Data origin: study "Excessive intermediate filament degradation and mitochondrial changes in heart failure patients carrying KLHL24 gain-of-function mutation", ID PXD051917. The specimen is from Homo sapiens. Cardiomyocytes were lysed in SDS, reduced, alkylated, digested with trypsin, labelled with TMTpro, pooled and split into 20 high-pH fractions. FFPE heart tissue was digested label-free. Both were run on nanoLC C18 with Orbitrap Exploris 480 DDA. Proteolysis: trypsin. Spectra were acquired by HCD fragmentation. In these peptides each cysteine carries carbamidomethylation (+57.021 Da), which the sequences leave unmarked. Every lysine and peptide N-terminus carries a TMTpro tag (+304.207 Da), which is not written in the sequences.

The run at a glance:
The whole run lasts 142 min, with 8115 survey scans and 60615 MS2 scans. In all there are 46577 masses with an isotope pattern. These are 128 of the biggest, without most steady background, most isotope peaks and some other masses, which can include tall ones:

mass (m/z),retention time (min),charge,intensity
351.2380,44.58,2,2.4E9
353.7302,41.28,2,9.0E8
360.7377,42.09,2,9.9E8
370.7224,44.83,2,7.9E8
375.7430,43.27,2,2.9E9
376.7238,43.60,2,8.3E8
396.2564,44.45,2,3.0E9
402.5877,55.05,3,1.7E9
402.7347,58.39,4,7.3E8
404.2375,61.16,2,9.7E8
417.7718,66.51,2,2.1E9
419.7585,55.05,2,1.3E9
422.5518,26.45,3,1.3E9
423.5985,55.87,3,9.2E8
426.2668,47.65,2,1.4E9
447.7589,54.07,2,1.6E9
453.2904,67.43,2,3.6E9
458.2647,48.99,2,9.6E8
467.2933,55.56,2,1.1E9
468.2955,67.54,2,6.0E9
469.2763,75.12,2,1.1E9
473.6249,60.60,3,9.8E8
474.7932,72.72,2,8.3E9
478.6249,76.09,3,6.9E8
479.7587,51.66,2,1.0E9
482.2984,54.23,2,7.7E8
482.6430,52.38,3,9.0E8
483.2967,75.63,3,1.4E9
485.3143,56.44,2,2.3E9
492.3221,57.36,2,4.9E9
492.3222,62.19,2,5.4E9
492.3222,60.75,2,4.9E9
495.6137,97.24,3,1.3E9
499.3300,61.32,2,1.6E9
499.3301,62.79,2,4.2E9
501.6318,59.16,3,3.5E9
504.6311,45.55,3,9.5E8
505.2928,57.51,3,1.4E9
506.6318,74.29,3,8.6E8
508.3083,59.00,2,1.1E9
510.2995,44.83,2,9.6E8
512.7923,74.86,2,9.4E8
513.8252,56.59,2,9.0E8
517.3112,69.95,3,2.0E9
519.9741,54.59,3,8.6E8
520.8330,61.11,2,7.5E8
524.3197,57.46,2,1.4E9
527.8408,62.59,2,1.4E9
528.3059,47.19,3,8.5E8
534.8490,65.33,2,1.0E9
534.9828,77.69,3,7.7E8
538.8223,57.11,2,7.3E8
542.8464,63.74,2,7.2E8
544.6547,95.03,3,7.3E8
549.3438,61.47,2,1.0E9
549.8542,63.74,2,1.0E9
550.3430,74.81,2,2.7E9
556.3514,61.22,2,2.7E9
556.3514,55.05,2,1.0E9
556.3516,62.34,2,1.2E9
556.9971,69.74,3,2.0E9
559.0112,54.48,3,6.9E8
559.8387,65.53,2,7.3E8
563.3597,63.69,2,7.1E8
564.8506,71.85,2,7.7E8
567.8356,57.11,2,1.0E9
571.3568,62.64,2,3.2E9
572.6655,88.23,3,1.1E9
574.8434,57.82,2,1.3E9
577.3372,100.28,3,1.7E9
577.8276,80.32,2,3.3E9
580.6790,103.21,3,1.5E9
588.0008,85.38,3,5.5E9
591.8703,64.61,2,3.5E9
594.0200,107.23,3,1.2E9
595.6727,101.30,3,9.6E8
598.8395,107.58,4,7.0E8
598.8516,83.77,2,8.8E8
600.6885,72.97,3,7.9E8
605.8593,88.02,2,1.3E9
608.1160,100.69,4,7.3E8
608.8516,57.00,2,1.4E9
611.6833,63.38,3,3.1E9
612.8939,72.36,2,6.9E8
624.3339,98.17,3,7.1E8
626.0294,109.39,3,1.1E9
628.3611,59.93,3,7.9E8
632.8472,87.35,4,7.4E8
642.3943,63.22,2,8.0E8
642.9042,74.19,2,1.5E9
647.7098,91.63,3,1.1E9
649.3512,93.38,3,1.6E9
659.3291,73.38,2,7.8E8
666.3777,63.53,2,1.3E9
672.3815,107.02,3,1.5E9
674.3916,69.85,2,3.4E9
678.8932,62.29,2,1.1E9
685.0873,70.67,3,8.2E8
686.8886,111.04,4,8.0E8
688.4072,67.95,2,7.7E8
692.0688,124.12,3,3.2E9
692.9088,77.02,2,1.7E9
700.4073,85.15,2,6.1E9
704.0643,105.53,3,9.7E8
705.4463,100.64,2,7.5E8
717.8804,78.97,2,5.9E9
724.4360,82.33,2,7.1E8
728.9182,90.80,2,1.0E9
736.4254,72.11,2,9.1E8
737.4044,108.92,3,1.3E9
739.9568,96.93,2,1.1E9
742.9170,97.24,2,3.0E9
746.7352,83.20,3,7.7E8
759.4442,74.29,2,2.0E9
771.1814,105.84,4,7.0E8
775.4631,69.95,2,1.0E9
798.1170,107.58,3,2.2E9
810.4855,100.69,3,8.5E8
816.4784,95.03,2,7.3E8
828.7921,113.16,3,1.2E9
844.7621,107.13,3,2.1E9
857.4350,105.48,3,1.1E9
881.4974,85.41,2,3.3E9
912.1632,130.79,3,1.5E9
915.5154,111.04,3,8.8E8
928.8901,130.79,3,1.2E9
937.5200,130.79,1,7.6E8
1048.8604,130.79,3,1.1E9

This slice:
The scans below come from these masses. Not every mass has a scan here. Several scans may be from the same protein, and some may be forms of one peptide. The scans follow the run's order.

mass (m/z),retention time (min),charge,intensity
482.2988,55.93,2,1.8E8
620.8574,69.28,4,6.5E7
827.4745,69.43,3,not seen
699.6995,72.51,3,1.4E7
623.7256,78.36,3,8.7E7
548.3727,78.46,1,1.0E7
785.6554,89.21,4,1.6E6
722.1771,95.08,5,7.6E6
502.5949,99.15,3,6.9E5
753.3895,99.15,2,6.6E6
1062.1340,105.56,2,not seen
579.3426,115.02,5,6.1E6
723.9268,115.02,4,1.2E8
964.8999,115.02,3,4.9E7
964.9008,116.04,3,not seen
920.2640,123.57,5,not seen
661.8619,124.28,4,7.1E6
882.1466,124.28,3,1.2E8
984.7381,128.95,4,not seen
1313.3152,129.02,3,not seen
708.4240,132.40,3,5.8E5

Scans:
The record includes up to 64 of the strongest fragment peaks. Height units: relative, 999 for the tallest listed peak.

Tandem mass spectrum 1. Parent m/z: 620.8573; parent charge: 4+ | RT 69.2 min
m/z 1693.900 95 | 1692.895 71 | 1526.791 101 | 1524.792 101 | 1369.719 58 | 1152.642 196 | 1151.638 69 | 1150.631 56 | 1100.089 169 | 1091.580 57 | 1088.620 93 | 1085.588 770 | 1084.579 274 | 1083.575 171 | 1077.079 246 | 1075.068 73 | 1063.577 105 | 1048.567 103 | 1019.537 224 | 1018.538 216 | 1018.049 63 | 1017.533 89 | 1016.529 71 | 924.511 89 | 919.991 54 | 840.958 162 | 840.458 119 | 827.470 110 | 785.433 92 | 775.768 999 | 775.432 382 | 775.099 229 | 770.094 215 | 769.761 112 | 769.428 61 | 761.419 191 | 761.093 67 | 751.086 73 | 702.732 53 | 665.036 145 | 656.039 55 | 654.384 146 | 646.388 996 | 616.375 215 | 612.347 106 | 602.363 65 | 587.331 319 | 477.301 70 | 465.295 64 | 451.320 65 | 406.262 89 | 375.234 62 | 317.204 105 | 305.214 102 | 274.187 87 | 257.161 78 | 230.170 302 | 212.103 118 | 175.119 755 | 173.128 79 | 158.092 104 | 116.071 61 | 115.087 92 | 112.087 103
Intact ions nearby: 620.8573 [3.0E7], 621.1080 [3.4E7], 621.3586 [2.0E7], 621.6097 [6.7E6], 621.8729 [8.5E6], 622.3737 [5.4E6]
Interpretation: TARPNITDNKDGTITVR, almost certain
Peak labels: 175.12 (y1); 274.19 (y2); 375.23 (y3); 646.39 (y6); 761.42 (y7); 654.38 (y9^2); 924.51 (y14^2); 406.26 (b1); 477.30 (b2); 317.20 (b3^2); 587.33 (b8^2); 612.35 (b11^3); 665.04 (b13^3); 702.73 (b14^3); 158.09 (y1-NH3); 257.16 (y2-NH3); 616.38 (b3-NH3); 827.47 (b5-NH3); 112.09 (immonium R-NH3); 305.21 (whole tag)

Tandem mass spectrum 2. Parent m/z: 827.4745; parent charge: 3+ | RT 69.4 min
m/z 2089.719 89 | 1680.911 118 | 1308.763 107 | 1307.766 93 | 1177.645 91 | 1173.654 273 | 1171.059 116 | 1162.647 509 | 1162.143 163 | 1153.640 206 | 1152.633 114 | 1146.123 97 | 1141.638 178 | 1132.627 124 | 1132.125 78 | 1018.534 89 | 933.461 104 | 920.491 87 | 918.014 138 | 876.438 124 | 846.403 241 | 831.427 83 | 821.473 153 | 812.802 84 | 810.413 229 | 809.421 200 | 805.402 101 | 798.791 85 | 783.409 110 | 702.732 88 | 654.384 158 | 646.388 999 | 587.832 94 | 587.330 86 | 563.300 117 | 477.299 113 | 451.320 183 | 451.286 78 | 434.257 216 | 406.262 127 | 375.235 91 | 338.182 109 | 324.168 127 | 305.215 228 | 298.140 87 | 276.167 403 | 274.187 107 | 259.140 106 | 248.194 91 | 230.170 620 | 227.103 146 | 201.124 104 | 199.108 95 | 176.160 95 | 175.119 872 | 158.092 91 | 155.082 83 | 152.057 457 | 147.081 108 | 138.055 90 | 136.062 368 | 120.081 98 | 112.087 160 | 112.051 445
Same neutral mass as scan 1, at another charge and at about the same time. The peaks in common include that scan's b1, b2, b8^2, y1, y2, y3, y6 and y9^2.
Interpretation: TARPNITDNKDGTITVR, highly likely
Peak labels: 175.12 (y1); 274.19 (y2); 375.24 (y3); 646.39 (y6); 1307.77 (y9); 654.38 (y9^2); 406.26 (b1); 477.30 (b2); 1173.65 (b8); 587.33 (b8^2); 918.01 (b11^2); 158.09 (y1-NH3); 821.47 (prec-H2O^3); 112.09 (immonium R-NH3); 305.22 (whole tag); 587.83 (b8^2 M+1); 1308.76 (y9 M+1)

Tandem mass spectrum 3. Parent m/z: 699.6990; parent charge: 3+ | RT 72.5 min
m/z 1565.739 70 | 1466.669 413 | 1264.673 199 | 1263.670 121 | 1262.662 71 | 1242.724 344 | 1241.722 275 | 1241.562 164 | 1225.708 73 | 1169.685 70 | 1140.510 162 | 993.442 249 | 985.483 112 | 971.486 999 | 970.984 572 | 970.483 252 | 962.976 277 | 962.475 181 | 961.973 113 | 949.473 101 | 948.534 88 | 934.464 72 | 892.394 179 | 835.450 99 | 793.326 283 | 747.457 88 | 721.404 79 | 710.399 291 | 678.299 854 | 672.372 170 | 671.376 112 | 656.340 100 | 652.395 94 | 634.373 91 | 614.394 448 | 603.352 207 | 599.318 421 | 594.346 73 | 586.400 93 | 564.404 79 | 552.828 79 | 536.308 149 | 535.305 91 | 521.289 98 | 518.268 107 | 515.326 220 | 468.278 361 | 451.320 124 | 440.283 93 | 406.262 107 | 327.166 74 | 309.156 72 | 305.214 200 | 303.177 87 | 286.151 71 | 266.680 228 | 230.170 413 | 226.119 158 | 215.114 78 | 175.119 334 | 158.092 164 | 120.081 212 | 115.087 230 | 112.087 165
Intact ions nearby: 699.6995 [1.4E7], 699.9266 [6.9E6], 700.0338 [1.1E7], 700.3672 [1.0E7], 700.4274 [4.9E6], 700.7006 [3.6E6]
Interpretation: ARVPQTFTVDCSQAGR, almost certain
Peak labels: 175.12 (y1); 303.18 (y3); 518.27 (y5); 678.30 (y6); 793.33 (y7); 892.39 (y8); 993.44 (y9); 1140.51 (y10); 1241.56 (y11); 1466.67 (y13); 1565.74 (y14); 266.68 (b2^2); 552.83 (b7^2); 603.35 (b8^2); 710.40 (b10^2); 158.09 (y1-NH3); 215.11 (y2-NH3); 286.15 (y3-NH3); 515.33 (b2-NH3); 614.39 (b3-NH3); 594.35 (b8-H2O^2); 226.12 (internal PQ); 309.16 (internal PQT-H2O); 327.17 (internal PQT); 112.09 (immonium R-NH3); 120.08 (immonium F); 305.21 (whole tag)

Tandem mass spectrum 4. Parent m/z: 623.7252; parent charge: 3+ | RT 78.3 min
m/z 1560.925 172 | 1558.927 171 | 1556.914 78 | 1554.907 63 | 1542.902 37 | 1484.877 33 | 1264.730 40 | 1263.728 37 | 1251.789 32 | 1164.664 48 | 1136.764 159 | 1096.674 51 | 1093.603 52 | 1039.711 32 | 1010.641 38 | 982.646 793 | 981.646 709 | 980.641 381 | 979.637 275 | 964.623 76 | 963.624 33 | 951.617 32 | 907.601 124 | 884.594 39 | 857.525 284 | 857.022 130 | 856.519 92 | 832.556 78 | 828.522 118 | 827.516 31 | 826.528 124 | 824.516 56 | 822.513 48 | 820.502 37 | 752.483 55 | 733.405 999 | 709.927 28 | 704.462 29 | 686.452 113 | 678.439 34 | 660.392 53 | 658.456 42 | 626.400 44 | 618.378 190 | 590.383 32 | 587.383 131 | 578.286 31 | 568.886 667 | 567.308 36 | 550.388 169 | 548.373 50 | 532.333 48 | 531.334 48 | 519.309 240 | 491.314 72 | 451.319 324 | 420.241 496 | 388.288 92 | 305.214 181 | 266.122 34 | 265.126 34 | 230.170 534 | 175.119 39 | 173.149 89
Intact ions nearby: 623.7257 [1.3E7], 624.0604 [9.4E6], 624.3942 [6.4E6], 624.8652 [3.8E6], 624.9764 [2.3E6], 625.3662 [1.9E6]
Interpretation: DVVDPGKVK, almost certain
Peak labels: 451.32 (y1); 550.39 (y2); 1039.71 (y4); 1136.76 (y5); 568.89 (y5^2); 1251.79 (y6); 626.40 (y6^2); 420.24 (b1); 519.31 (b2); 618.38 (b3); 733.41 (b4); 660.39 (b7^2); 709.93 (b8^2); 491.31 (a2); 590.38 (a3); 587.38 (internal PGK); 686.45 (internal PGKV); 305.21 (whole tag)

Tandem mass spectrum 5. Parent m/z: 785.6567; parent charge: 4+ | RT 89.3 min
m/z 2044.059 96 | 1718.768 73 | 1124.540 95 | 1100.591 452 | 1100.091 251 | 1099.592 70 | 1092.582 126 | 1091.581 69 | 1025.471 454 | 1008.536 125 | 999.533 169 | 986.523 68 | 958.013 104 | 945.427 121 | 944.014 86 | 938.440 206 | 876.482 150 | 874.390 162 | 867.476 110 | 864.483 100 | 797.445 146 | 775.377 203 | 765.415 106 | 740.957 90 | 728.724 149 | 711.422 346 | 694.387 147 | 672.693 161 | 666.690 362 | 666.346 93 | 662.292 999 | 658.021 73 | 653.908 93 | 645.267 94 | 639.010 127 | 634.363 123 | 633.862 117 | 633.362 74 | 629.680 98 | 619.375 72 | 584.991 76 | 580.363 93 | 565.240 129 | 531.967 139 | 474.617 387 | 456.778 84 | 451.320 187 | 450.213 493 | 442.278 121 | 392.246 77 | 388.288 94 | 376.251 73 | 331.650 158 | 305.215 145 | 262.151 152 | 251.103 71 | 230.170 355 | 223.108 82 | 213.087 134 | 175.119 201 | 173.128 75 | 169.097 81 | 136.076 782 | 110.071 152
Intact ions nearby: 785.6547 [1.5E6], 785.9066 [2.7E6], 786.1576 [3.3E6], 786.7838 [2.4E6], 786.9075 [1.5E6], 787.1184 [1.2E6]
Interpretation: KANIRDN(deam)GDGTYTVSYLPDMSGR, almost certain
Peak labels: 175.12 (y1); 450.21 (y4); 565.24 (y5); 662.29 (y6); 331.65 (y6^2); 775.38 (y7); 938.44 (y8); 1025.47 (y9); 1124.54 (y10); 1718.77 (y16); 653.91 (b6^2); 711.42 (b7^2); 474.62 (b7^3); 797.45 (b9^2); 531.97 (b9^3); 876.48 (b11^2); 958.01 (b12^2); 639.01 (b12^3); 1008.54 (b13^2); 672.69 (b13^3); 645.27 (y6-NH3); 867.48 (b11-H2O^2); 999.53 (b13-H2O^2); 1092.58 (b15-H2O^2); 213.09 (internal PD); 223.11 (internal SY-CO); 251.10 (internal SY); 136.08 (immonium Y); 305.22 (whole tag)

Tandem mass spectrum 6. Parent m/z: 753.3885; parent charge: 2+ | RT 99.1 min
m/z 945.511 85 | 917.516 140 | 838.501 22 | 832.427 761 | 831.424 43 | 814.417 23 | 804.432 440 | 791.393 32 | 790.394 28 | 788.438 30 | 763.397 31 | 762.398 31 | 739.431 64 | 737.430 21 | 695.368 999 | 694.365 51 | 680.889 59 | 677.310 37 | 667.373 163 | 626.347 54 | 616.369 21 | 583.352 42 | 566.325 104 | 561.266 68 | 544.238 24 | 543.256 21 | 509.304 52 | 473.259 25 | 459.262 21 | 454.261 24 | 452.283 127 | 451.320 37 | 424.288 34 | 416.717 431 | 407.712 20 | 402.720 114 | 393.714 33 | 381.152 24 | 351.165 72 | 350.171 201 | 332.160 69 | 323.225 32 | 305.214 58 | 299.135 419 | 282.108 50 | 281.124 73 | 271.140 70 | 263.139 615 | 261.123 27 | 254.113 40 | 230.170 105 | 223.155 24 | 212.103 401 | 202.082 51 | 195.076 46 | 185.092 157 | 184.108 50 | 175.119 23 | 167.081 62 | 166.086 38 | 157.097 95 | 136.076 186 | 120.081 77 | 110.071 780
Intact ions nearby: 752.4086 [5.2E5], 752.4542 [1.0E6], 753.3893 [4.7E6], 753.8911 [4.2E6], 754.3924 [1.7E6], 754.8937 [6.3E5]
Interpretation: FGGEHIPNSPF, almost certain
Peak labels: 166.09 (y1); 263.14 (y2); 350.17 (y3); 561.27 (y5); 452.28 (b1); 509.30 (b2); 566.33 (b3); 695.37 (b4); 832.43 (b5); 416.72 (b5^2); 945.51 (b6); 473.26 (b6^2); 332.16 (y3-H2O); 543.26 (y5-H2O); 544.24 (y5-NH3); 814.42 (b5-H2O); 407.71 (b5-H2O^2); 424.29 (a1); 667.37 (a4); 804.43 (a5); 917.52 (a6); 157.10 (internal SP-CO); 167.08 (internal SP-H2O); 184.11 (internal PN-CO); 185.09 (internal SP); 202.08 (internal NS); 212.10 (internal PN); 281.12 (internal PNS-H2O); 299.14 (internal PNS); 381.15 (internal GGEH); 110.07 (immonium H); 120.08 (immonium F); 305.21 (whole tag)

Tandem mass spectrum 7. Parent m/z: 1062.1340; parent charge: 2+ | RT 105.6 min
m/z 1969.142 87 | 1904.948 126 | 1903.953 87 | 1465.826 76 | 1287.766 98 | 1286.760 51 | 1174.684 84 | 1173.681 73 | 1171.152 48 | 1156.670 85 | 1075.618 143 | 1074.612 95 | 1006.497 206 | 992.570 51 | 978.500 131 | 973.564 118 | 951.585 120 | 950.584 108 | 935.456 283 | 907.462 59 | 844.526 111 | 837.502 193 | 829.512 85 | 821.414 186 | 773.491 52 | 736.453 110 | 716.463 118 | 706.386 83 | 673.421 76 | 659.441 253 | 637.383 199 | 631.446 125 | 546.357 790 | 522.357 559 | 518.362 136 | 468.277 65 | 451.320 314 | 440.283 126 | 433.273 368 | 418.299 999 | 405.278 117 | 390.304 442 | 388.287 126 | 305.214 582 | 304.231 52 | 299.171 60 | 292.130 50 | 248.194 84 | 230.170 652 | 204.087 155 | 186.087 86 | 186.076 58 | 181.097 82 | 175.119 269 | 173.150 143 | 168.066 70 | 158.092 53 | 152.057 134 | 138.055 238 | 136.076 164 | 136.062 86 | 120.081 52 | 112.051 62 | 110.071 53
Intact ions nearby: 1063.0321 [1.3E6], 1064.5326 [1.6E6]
Interpretation: IQIGQETVITVDAK, almost certain
Peak labels: 451.32 (y1); 522.36 (y2); 637.38 (y3); 736.45 (y4); 837.50 (y5); 950.58 (y6); 418.30 (b1); 546.36 (b2); 659.44 (b3); 716.46 (b4); 844.53 (b5); 973.56 (b6); 1074.61 (b7); 1173.68 (b8); 1286.76 (b9); 390.30 (a1); 518.36 (a2); 631.45 (a3); 158.09 (internal GQ-CO); 186.09 (internal GQ); 299.17 (internal QIG); 305.21 (whole tag); 951.59 (y6 M+1); 1174.68 (b8 M+1)

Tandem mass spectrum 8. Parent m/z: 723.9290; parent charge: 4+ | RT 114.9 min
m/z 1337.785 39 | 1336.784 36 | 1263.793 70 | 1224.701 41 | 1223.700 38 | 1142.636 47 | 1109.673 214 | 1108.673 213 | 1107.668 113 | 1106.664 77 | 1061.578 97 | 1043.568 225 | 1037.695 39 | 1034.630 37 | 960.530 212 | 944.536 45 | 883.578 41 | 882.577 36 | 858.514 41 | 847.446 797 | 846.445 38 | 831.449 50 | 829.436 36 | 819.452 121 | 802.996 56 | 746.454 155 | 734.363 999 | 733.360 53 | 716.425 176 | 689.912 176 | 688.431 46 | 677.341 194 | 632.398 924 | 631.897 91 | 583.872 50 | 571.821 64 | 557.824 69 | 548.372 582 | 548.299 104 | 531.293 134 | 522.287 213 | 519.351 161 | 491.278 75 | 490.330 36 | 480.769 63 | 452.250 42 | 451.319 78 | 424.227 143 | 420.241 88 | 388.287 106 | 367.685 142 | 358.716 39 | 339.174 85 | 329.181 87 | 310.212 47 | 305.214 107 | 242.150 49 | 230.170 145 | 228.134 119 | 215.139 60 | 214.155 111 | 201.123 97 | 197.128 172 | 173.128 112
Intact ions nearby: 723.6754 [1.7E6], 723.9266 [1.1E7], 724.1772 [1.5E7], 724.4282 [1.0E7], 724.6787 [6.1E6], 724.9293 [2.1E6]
Interpretation: DAGEGLLTVQILDPEGKPK, almost certain
Peak labels: 451.32 (y1); 548.37 (y2); 1037.70 (y4); 519.35 (y4^2); 583.87 (y5^2); 1263.79 (y6); 632.40 (y6^2); 689.91 (y7^2); 746.45 (y8^2); 803.00 (y9^2); 1108.67 (y15^2); 420.24 (b1); 491.28 (b2); 548.30 (b3); 677.34 (b4); 734.36 (b5); 847.45 (b6); 960.53 (b7); 1061.58 (b8); 858.51 (y10-NH3^2); 829.44 (b6-H2O); 1043.57 (b8-H2O); 1142.64 (b9-H2O); 819.45 (a6); 173.13 (internal TV-CO); 197.13 (internal LT-H2O); 201.12 (internal TV); 214.16 (internal QI-CO); 215.14 (internal LT); 228.13 (internal VQ); 242.15 (internal QI); 329.18 (internal TVQ); 490.33 (internal GK); 716.43 (internal PEGK); 305.21 (whole tag)

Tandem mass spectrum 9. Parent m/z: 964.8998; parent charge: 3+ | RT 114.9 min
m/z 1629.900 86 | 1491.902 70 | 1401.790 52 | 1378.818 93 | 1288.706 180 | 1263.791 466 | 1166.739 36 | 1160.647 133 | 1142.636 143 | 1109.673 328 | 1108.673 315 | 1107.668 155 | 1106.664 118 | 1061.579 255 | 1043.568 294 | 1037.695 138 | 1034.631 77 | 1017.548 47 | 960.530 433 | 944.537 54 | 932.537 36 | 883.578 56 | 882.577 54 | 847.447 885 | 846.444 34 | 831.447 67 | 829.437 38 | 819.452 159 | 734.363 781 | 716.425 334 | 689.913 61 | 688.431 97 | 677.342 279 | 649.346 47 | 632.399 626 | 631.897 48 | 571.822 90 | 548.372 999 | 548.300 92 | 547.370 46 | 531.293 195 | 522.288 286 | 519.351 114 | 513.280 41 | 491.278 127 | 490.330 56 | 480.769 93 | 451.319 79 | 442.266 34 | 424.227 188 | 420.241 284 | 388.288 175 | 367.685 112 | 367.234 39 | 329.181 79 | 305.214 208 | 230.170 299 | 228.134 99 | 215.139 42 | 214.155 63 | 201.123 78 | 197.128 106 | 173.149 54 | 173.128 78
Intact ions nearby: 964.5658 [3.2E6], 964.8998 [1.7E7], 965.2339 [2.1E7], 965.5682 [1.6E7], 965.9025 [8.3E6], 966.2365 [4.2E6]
Same neutral mass as scan 8, in a different charge state and at about the same time. Recurring here: that scan's y1, y2, y4, y4^2, y6, y6^2, y7^2 and y15^2.
Interpretation: DAGEGLLTVQILDPEGKPK, almost certain
Peak labels: 451.32 (y1); 548.37 (y2); 1037.70 (y4); 519.35 (y4^2); 1166.74 (y5); 1263.79 (y6); 632.40 (y6^2); 1378.82 (y7); 689.91 (y7^2); 1491.90 (y8); 1108.67 (y15^2); 420.24 (b1); 491.28 (b2); 548.30 (b3); 677.34 (b4); 734.36 (b5); 847.45 (b6); 960.53 (b7); 1061.58 (b8); 1160.65 (b9); 1288.71 (b10); 1401.79 (b11); 1629.90 (b13); 829.44 (b6-H2O); 1043.57 (b8-H2O); 1142.64 (b9-H2O); 649.35 (a4); 819.45 (a6); 932.54 (a7); 173.13 (internal TV-CO); 197.13 (internal LT-H2O); 201.12 (internal TV); 215.14 (internal LT); 228.13 (internal VQ); 329.18 (internal TVQ); 442.27 (internal LTVQ); 490.33 (internal GK); 716.43 (internal PEGK); 305.21 (whole tag)

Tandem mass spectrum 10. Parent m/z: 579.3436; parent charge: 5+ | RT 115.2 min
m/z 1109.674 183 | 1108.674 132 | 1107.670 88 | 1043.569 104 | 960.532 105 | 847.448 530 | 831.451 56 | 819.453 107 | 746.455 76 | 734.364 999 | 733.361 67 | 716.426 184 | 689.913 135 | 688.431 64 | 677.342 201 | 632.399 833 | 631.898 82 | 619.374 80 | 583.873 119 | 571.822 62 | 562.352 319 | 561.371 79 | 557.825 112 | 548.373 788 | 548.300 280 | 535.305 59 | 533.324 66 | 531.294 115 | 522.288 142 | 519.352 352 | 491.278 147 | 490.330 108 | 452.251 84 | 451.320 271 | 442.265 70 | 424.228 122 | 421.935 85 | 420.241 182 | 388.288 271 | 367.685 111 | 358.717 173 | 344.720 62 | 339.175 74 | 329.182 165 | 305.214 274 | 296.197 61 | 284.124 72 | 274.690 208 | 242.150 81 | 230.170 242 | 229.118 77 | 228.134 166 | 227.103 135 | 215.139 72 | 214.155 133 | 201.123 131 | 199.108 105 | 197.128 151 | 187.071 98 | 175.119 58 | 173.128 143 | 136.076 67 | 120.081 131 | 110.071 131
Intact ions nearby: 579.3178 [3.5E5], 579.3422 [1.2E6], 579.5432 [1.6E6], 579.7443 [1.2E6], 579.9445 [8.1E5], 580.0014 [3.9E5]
Same neutral mass as scan 9, at another charge and at about the same time. Recurring here: that scan's b6, b7, y1, y2, y4^2, y6^2, y7^2 and y15^2.
Interpretation: DAGEGLLTVQILDPEGKPK, almost certain
Peak labels: 451.32 (y1); 548.37 (y2); 274.69 (y2^2); 519.35 (y4^2); 583.87 (y5^2); 632.40 (y6^2); 421.94 (y6^3); 689.91 (y7^2); 746.46 (y8^2); 1108.67 (y15^2); 420.24 (b1); 491.28 (b2); 548.30 (b3); 677.34 (b4); 734.36 (b5); 847.45 (b6); 960.53 (b7); 1043.57 (b8-H2O); 819.45 (a6); 173.13 (internal TV-CO); 187.07 (internal GE); 197.13 (internal LT-H2O); 199.11 (internal PE-CO); 201.12 (internal TV); 214.16 (internal QI-CO); 215.14 (internal LT); 227.10 (internal PE); 228.13 (internal VQ); 229.12 (internal LD); 242.15 (internal QI); 284.12 (internal PEG); 329.18 (internal TVQ); 442.27 (internal LTVQ); 490.33 (internal GK); 619.37 (internal EGK); 716.43 (internal PEGK); 305.21 (whole tag)

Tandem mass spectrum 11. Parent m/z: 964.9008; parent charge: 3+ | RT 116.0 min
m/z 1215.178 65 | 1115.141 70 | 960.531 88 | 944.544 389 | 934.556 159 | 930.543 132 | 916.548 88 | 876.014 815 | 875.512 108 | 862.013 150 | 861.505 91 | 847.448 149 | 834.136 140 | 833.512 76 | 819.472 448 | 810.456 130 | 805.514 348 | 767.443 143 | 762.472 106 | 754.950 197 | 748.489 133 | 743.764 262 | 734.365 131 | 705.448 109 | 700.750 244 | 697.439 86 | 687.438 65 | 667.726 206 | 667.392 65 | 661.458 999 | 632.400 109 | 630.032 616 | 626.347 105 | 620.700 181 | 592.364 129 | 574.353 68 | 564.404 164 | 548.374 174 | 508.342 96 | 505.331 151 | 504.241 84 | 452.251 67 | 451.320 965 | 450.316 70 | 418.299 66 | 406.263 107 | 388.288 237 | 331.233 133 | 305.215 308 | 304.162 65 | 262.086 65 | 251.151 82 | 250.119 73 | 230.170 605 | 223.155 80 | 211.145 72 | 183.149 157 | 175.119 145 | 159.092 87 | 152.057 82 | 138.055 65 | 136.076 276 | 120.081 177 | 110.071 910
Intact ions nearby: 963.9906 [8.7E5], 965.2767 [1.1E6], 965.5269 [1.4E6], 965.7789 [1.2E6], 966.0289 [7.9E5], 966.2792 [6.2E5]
Same neutral mass as scan 10, at another charge. The peaks in common include scan 10's b5, b6, b7, y1, y2 and y6^2.
Interpretation: DAGEGLLTVQILDPEGKPK, highly likely
Peak labels: 451.32 (y1); 548.37 (y2); 632.40 (y6^2); 734.37 (b5); 847.45 (b6); 960.53 (b7); 305.22 (whole tag)

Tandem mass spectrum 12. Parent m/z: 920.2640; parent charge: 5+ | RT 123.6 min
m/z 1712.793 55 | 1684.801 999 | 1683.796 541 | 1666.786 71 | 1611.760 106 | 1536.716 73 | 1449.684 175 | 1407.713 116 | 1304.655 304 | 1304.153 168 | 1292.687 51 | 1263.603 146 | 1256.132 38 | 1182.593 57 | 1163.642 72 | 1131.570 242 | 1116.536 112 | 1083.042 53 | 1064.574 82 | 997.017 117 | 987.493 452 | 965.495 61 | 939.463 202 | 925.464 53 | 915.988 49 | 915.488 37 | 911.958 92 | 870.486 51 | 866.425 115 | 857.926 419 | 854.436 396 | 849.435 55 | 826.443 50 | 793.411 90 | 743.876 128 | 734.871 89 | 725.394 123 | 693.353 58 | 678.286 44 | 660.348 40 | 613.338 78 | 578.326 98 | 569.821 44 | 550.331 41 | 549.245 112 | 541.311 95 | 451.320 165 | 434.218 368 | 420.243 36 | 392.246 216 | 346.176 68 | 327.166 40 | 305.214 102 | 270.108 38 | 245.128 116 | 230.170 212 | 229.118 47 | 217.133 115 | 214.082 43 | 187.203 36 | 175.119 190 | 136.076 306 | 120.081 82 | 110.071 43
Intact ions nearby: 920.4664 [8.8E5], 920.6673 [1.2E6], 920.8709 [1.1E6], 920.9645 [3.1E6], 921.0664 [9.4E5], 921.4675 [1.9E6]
Interpretation: DNKDGSCTVEYIPFTPGDYDVNITFGGRPIPGSPFR, highly likely
Peak labels: 175.12 (y1); 660.35 (y6); 870.49 (y8); 915.49 (y17^2); 997.02 (y18^2); 1083.04 (y20^2); 1131.57 (y21^2); 1304.15 (y24^2); 420.24 (b1); 541.31 (b4^2); 569.82 (b5^2); 613.34 (b6^2); 693.35 (b7^2); 743.88 (b8^2); 793.41 (b9^2); 857.93 (b10^2); 939.46 (b11^2); 245.13 (y4-NH3^2); 734.87 (b8-H2O^2); 987.49 (b12-NH3^2); 392.25 (a1); 270.11 (internal PGD); 346.18 (internal PFT); 120.08 (immonium F); 136.08 (immonium Y); 305.21 (whole tag); 915.99 (y17^2 M+1); 1304.66 (y24^2 M+1)
Likely also present: SWFEPLVEDMQR, 2+, precursor 920.96. Ions: 434.22 (y3); 549.25 (y4); 578.33 (b2); 678.29 (y5); 725.39 (b3); 854.44 (b4); 1064.57 (b6); 1116.54 (y9); 1163.64 (b7); 1263.60 (y10); 1292.69 (b8); 1407.71 (b9); 1449.68 (y11)

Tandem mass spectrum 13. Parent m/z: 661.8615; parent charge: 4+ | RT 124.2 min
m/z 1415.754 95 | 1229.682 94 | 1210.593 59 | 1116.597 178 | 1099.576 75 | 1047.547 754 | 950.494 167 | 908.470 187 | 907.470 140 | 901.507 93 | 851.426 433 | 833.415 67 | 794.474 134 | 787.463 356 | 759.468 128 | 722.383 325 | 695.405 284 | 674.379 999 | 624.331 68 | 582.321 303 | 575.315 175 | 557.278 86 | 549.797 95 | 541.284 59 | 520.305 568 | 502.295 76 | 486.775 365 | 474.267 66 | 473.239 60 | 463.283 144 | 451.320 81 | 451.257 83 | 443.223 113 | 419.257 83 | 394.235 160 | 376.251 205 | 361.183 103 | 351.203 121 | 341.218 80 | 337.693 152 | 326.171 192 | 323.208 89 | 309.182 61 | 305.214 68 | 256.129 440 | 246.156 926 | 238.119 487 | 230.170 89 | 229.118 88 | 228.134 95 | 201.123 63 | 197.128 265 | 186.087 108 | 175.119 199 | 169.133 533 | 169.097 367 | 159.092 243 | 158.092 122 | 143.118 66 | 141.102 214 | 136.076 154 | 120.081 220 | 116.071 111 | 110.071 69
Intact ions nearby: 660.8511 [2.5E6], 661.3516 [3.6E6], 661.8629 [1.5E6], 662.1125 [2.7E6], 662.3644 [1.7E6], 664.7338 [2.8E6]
Interpretation: ASGPGLNASGIPASLPVEFTIDAR, almost certain
Peak labels: 175.12 (y1); 246.16 (y2); 361.18 (y3); 474.27 (y4); 575.32 (y5); 722.38 (y6); 851.43 (y7); 950.49 (y8); 1047.55 (y9); 624.33 (y11^2); 1415.75 (y13); 376.25 (b1); 463.28 (b2); 520.31 (b3); 674.38 (b5); 787.46 (b6); 901.51 (b7); 1116.60 (b10); 1229.68 (b11); 158.09 (y1-NH3); 833.42 (y7-H2O); 502.30 (b3-H2O); 1099.58 (b10-NH3); 759.47 (a6); 141.10 (internal PA-CO); 169.10 (internal PA); 169.13 (internal PV-CO); 186.09 (internal NA); 197.13 (internal PV); 201.12 (internal SL); 228.13 (internal LN); 229.12 (internal VE); 238.12 (internal PAS-H2O); 256.13 (internal PAS); 326.17 (internal PVE); 473.24 (internal PVEF); 120.08 (immonium F); 305.21 (whole tag)

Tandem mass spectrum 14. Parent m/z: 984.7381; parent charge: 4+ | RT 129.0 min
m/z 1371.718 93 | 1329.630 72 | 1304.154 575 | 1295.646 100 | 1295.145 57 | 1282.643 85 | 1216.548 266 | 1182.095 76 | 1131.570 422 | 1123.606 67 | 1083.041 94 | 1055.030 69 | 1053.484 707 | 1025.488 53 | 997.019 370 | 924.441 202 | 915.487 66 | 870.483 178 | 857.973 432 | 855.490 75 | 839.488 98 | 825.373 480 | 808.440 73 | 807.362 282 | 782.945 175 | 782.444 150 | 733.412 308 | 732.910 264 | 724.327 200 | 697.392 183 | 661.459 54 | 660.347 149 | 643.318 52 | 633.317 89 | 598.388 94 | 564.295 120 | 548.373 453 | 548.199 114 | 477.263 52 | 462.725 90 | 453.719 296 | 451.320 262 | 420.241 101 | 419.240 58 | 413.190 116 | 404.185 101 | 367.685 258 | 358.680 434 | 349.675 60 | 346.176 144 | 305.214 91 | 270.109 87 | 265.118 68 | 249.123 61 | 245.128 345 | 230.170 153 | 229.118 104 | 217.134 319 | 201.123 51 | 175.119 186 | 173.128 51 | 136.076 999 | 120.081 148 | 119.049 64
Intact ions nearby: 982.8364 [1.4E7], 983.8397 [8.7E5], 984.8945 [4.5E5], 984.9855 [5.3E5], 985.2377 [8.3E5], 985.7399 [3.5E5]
Compared with scan 12, the neutral mass is about 661.36 Da lighter. The peaks in common include scan 12's y1, y6, y8, y17^2, y18^2, y20^2, y21^2 and y24^2.
Interpretation: DGSCTVEYIPFTPGDYDVNITFGGRPIPGSPFR, almost certain
Peak labels: 175.12 (y1); 419.24 (y3); 660.35 (y6); 870.48 (y8); 808.44 (y15^2); 857.97 (y16^2); 915.49 (y17^2); 997.02 (y18^2); 1083.04 (y20^2); 1131.57 (y21^2); 1182.10 (y22^2); 1304.15 (y24^2); 420.24 (b1); 477.26 (b2); 564.30 (b3); 724.33 (b4); 825.37 (b5); 924.44 (b6); 1053.48 (b7); 1216.55 (b8); 1329.63 (b9); 245.13 (y4-NH3^2); 643.32 (y6-NH3); 1123.61 (y11-NH3); 1371.72 (y13-NH3); 1295.15 (y24-H2O^2); 1295.65 (y24-NH3^2); 807.36 (b5-H2O); 1025.49 (a7); 173.13 (internal TV-CO); 201.12 (internal TV); 229.12 (internal VE); 249.12 (internal FT); 270.11 (internal PGD); 346.18 (internal PFT); 548.20 (internal PGDYD); 120.08 (immonium F); 136.08 (immonium Y); 305.21 (whole tag)

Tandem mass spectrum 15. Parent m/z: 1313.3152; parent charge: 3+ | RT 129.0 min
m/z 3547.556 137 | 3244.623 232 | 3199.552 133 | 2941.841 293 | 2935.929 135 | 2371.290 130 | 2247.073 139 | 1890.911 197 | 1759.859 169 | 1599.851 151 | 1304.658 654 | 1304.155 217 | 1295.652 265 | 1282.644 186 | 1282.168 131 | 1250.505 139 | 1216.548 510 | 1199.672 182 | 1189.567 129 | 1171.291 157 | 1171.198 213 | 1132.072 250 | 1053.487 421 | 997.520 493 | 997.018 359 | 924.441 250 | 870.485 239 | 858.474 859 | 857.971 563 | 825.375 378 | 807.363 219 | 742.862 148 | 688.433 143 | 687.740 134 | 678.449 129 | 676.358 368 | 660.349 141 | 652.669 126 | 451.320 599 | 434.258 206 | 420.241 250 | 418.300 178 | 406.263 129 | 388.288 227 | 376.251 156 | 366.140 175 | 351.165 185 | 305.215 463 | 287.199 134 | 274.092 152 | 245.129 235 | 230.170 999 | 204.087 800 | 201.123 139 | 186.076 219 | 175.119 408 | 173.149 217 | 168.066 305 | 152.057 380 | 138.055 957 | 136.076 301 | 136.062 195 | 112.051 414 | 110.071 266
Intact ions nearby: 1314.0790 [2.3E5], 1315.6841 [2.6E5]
Interpretation: DGSCTVEYIPFTPGDYDVNITFGGRPIPGSPFR isolated at M+2, highly likely
Peak labels: 175.12 (y1); 660.35 (y6); 870.49 (y8); 857.97 (y16^2); 997.02 (y18^2); 1304.16 (y24^2); 420.24 (b1); 825.38 (b5); 924.44 (b6); 1053.49 (b7); 1216.55 (b8); 245.13 (y4-NH3^2); 1295.65 (y24-NH3^2); 807.36 (b5-H2O); 136.08 (immonium Y); 305.22 (whole tag); 858.47 (y16^2 M+1); 997.52 (y18^2 M+1); 1304.66 (y24^2 M+1)

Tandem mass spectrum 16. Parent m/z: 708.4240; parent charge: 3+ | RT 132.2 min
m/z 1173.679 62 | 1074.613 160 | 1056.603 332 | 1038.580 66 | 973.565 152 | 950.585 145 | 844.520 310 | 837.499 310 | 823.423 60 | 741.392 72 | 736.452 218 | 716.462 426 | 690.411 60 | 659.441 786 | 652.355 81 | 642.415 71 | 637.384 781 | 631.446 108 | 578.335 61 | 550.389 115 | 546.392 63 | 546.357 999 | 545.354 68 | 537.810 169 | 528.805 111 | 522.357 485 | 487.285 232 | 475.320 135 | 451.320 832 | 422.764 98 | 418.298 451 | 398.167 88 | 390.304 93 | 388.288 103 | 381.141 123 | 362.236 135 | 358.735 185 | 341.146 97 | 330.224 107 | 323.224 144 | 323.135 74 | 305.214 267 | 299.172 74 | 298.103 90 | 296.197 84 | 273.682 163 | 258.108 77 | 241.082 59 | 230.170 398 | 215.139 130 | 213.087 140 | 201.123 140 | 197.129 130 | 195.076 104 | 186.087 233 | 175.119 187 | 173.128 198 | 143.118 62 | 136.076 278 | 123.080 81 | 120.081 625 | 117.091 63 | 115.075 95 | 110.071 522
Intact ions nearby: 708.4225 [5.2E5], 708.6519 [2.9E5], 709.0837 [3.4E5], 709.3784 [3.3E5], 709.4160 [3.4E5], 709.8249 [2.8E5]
The same neutral mass as scan 7, at another charge, but 27 min later. The peaks in common include that scan's b7, b8, y1, y2, y3, y4, y5 and y6.
Interpretation: IQIGQETVITVDAK, almost certain
Peak labels: 451.32 (y1); 522.36 (y2); 637.38 (y3); 736.45 (y4); 837.50 (y5); 950.59 (y6); 418.30 (b1); 546.36 (b2); 659.44 (b3); 716.46 (b4); 844.52 (b5); 973.57 (b6); 1074.61 (b7); 1173.68 (b8); 642.42 (b3-NH3); 1056.60 (b7-H2O); 390.30 (a1); 631.45 (a3); 173.13 (internal TV-CO); 186.09 (internal GQ); 197.13 (internal IT-H2O); 201.12 (internal TV); 215.14 (internal IT); 258.11 (internal QE); 299.17 (internal QIG); 305.21 (whole tag)

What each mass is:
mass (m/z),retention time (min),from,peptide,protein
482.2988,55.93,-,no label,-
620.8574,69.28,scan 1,TARPNITDNKDGTITVR,FLNC
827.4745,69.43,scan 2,TARPNITDNKDGTITVR,FLNC
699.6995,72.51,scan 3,ARVPQTFTVDCSQAGR,FLNC
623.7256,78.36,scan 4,DVVDPGKVK,FLNC
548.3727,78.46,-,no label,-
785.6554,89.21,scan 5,KANIRDN(deam)GDGTYTVSYLPDMSGR,FLNC
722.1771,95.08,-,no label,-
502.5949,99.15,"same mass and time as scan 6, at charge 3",FGGEHIPNSPF,FLNC
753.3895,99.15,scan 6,FGGEHIPNSPF,FLNC
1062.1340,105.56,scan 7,IQIGQETVITVDAK,FLNC
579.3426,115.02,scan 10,DAGEGLLTVQILDPEGKPK,FLNC
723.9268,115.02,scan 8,DAGEGLLTVQILDPEGKPK,FLNC
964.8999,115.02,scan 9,DAGEGLLTVQILDPEGKPK,FLNC
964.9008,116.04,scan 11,DAGEGLLTVQILDPEGKPK,FLNC
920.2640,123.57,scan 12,DNKDGSCTVEYIPFTPGDYDVNITFGGRPIPGSPFR,FLNC
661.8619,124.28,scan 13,ASGPGLNASGIPASLPVEFTIDAR,FLNC
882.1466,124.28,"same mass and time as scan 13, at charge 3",ASGPGLNASGIPASLPVEFTIDAR,FLNC
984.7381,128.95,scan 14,DGSCTVEYIPFTPGDYDVNITFGGRPIPGSPFR,FLNC
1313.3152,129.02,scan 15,DGSCTVEYIPFTPGDYDVNITFGGRPIPGSPFR isolated at M+2,FLNC
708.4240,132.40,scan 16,IQIGQETVITVDAK,FLNC

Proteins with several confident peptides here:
- Scans 1, 2, 3, 4, 5, 6, 7, 8, 9, 10, 11, 12, 13, 14, 15 and 16: 10 peptides of Filamin-C (FLNC, Q14315). These scans cover residues 1399-1434, 1439-1447, 1459-1474, 1544-1609, 1658-1671, 1720-1730 and 1809-1825 of its 2725 residues.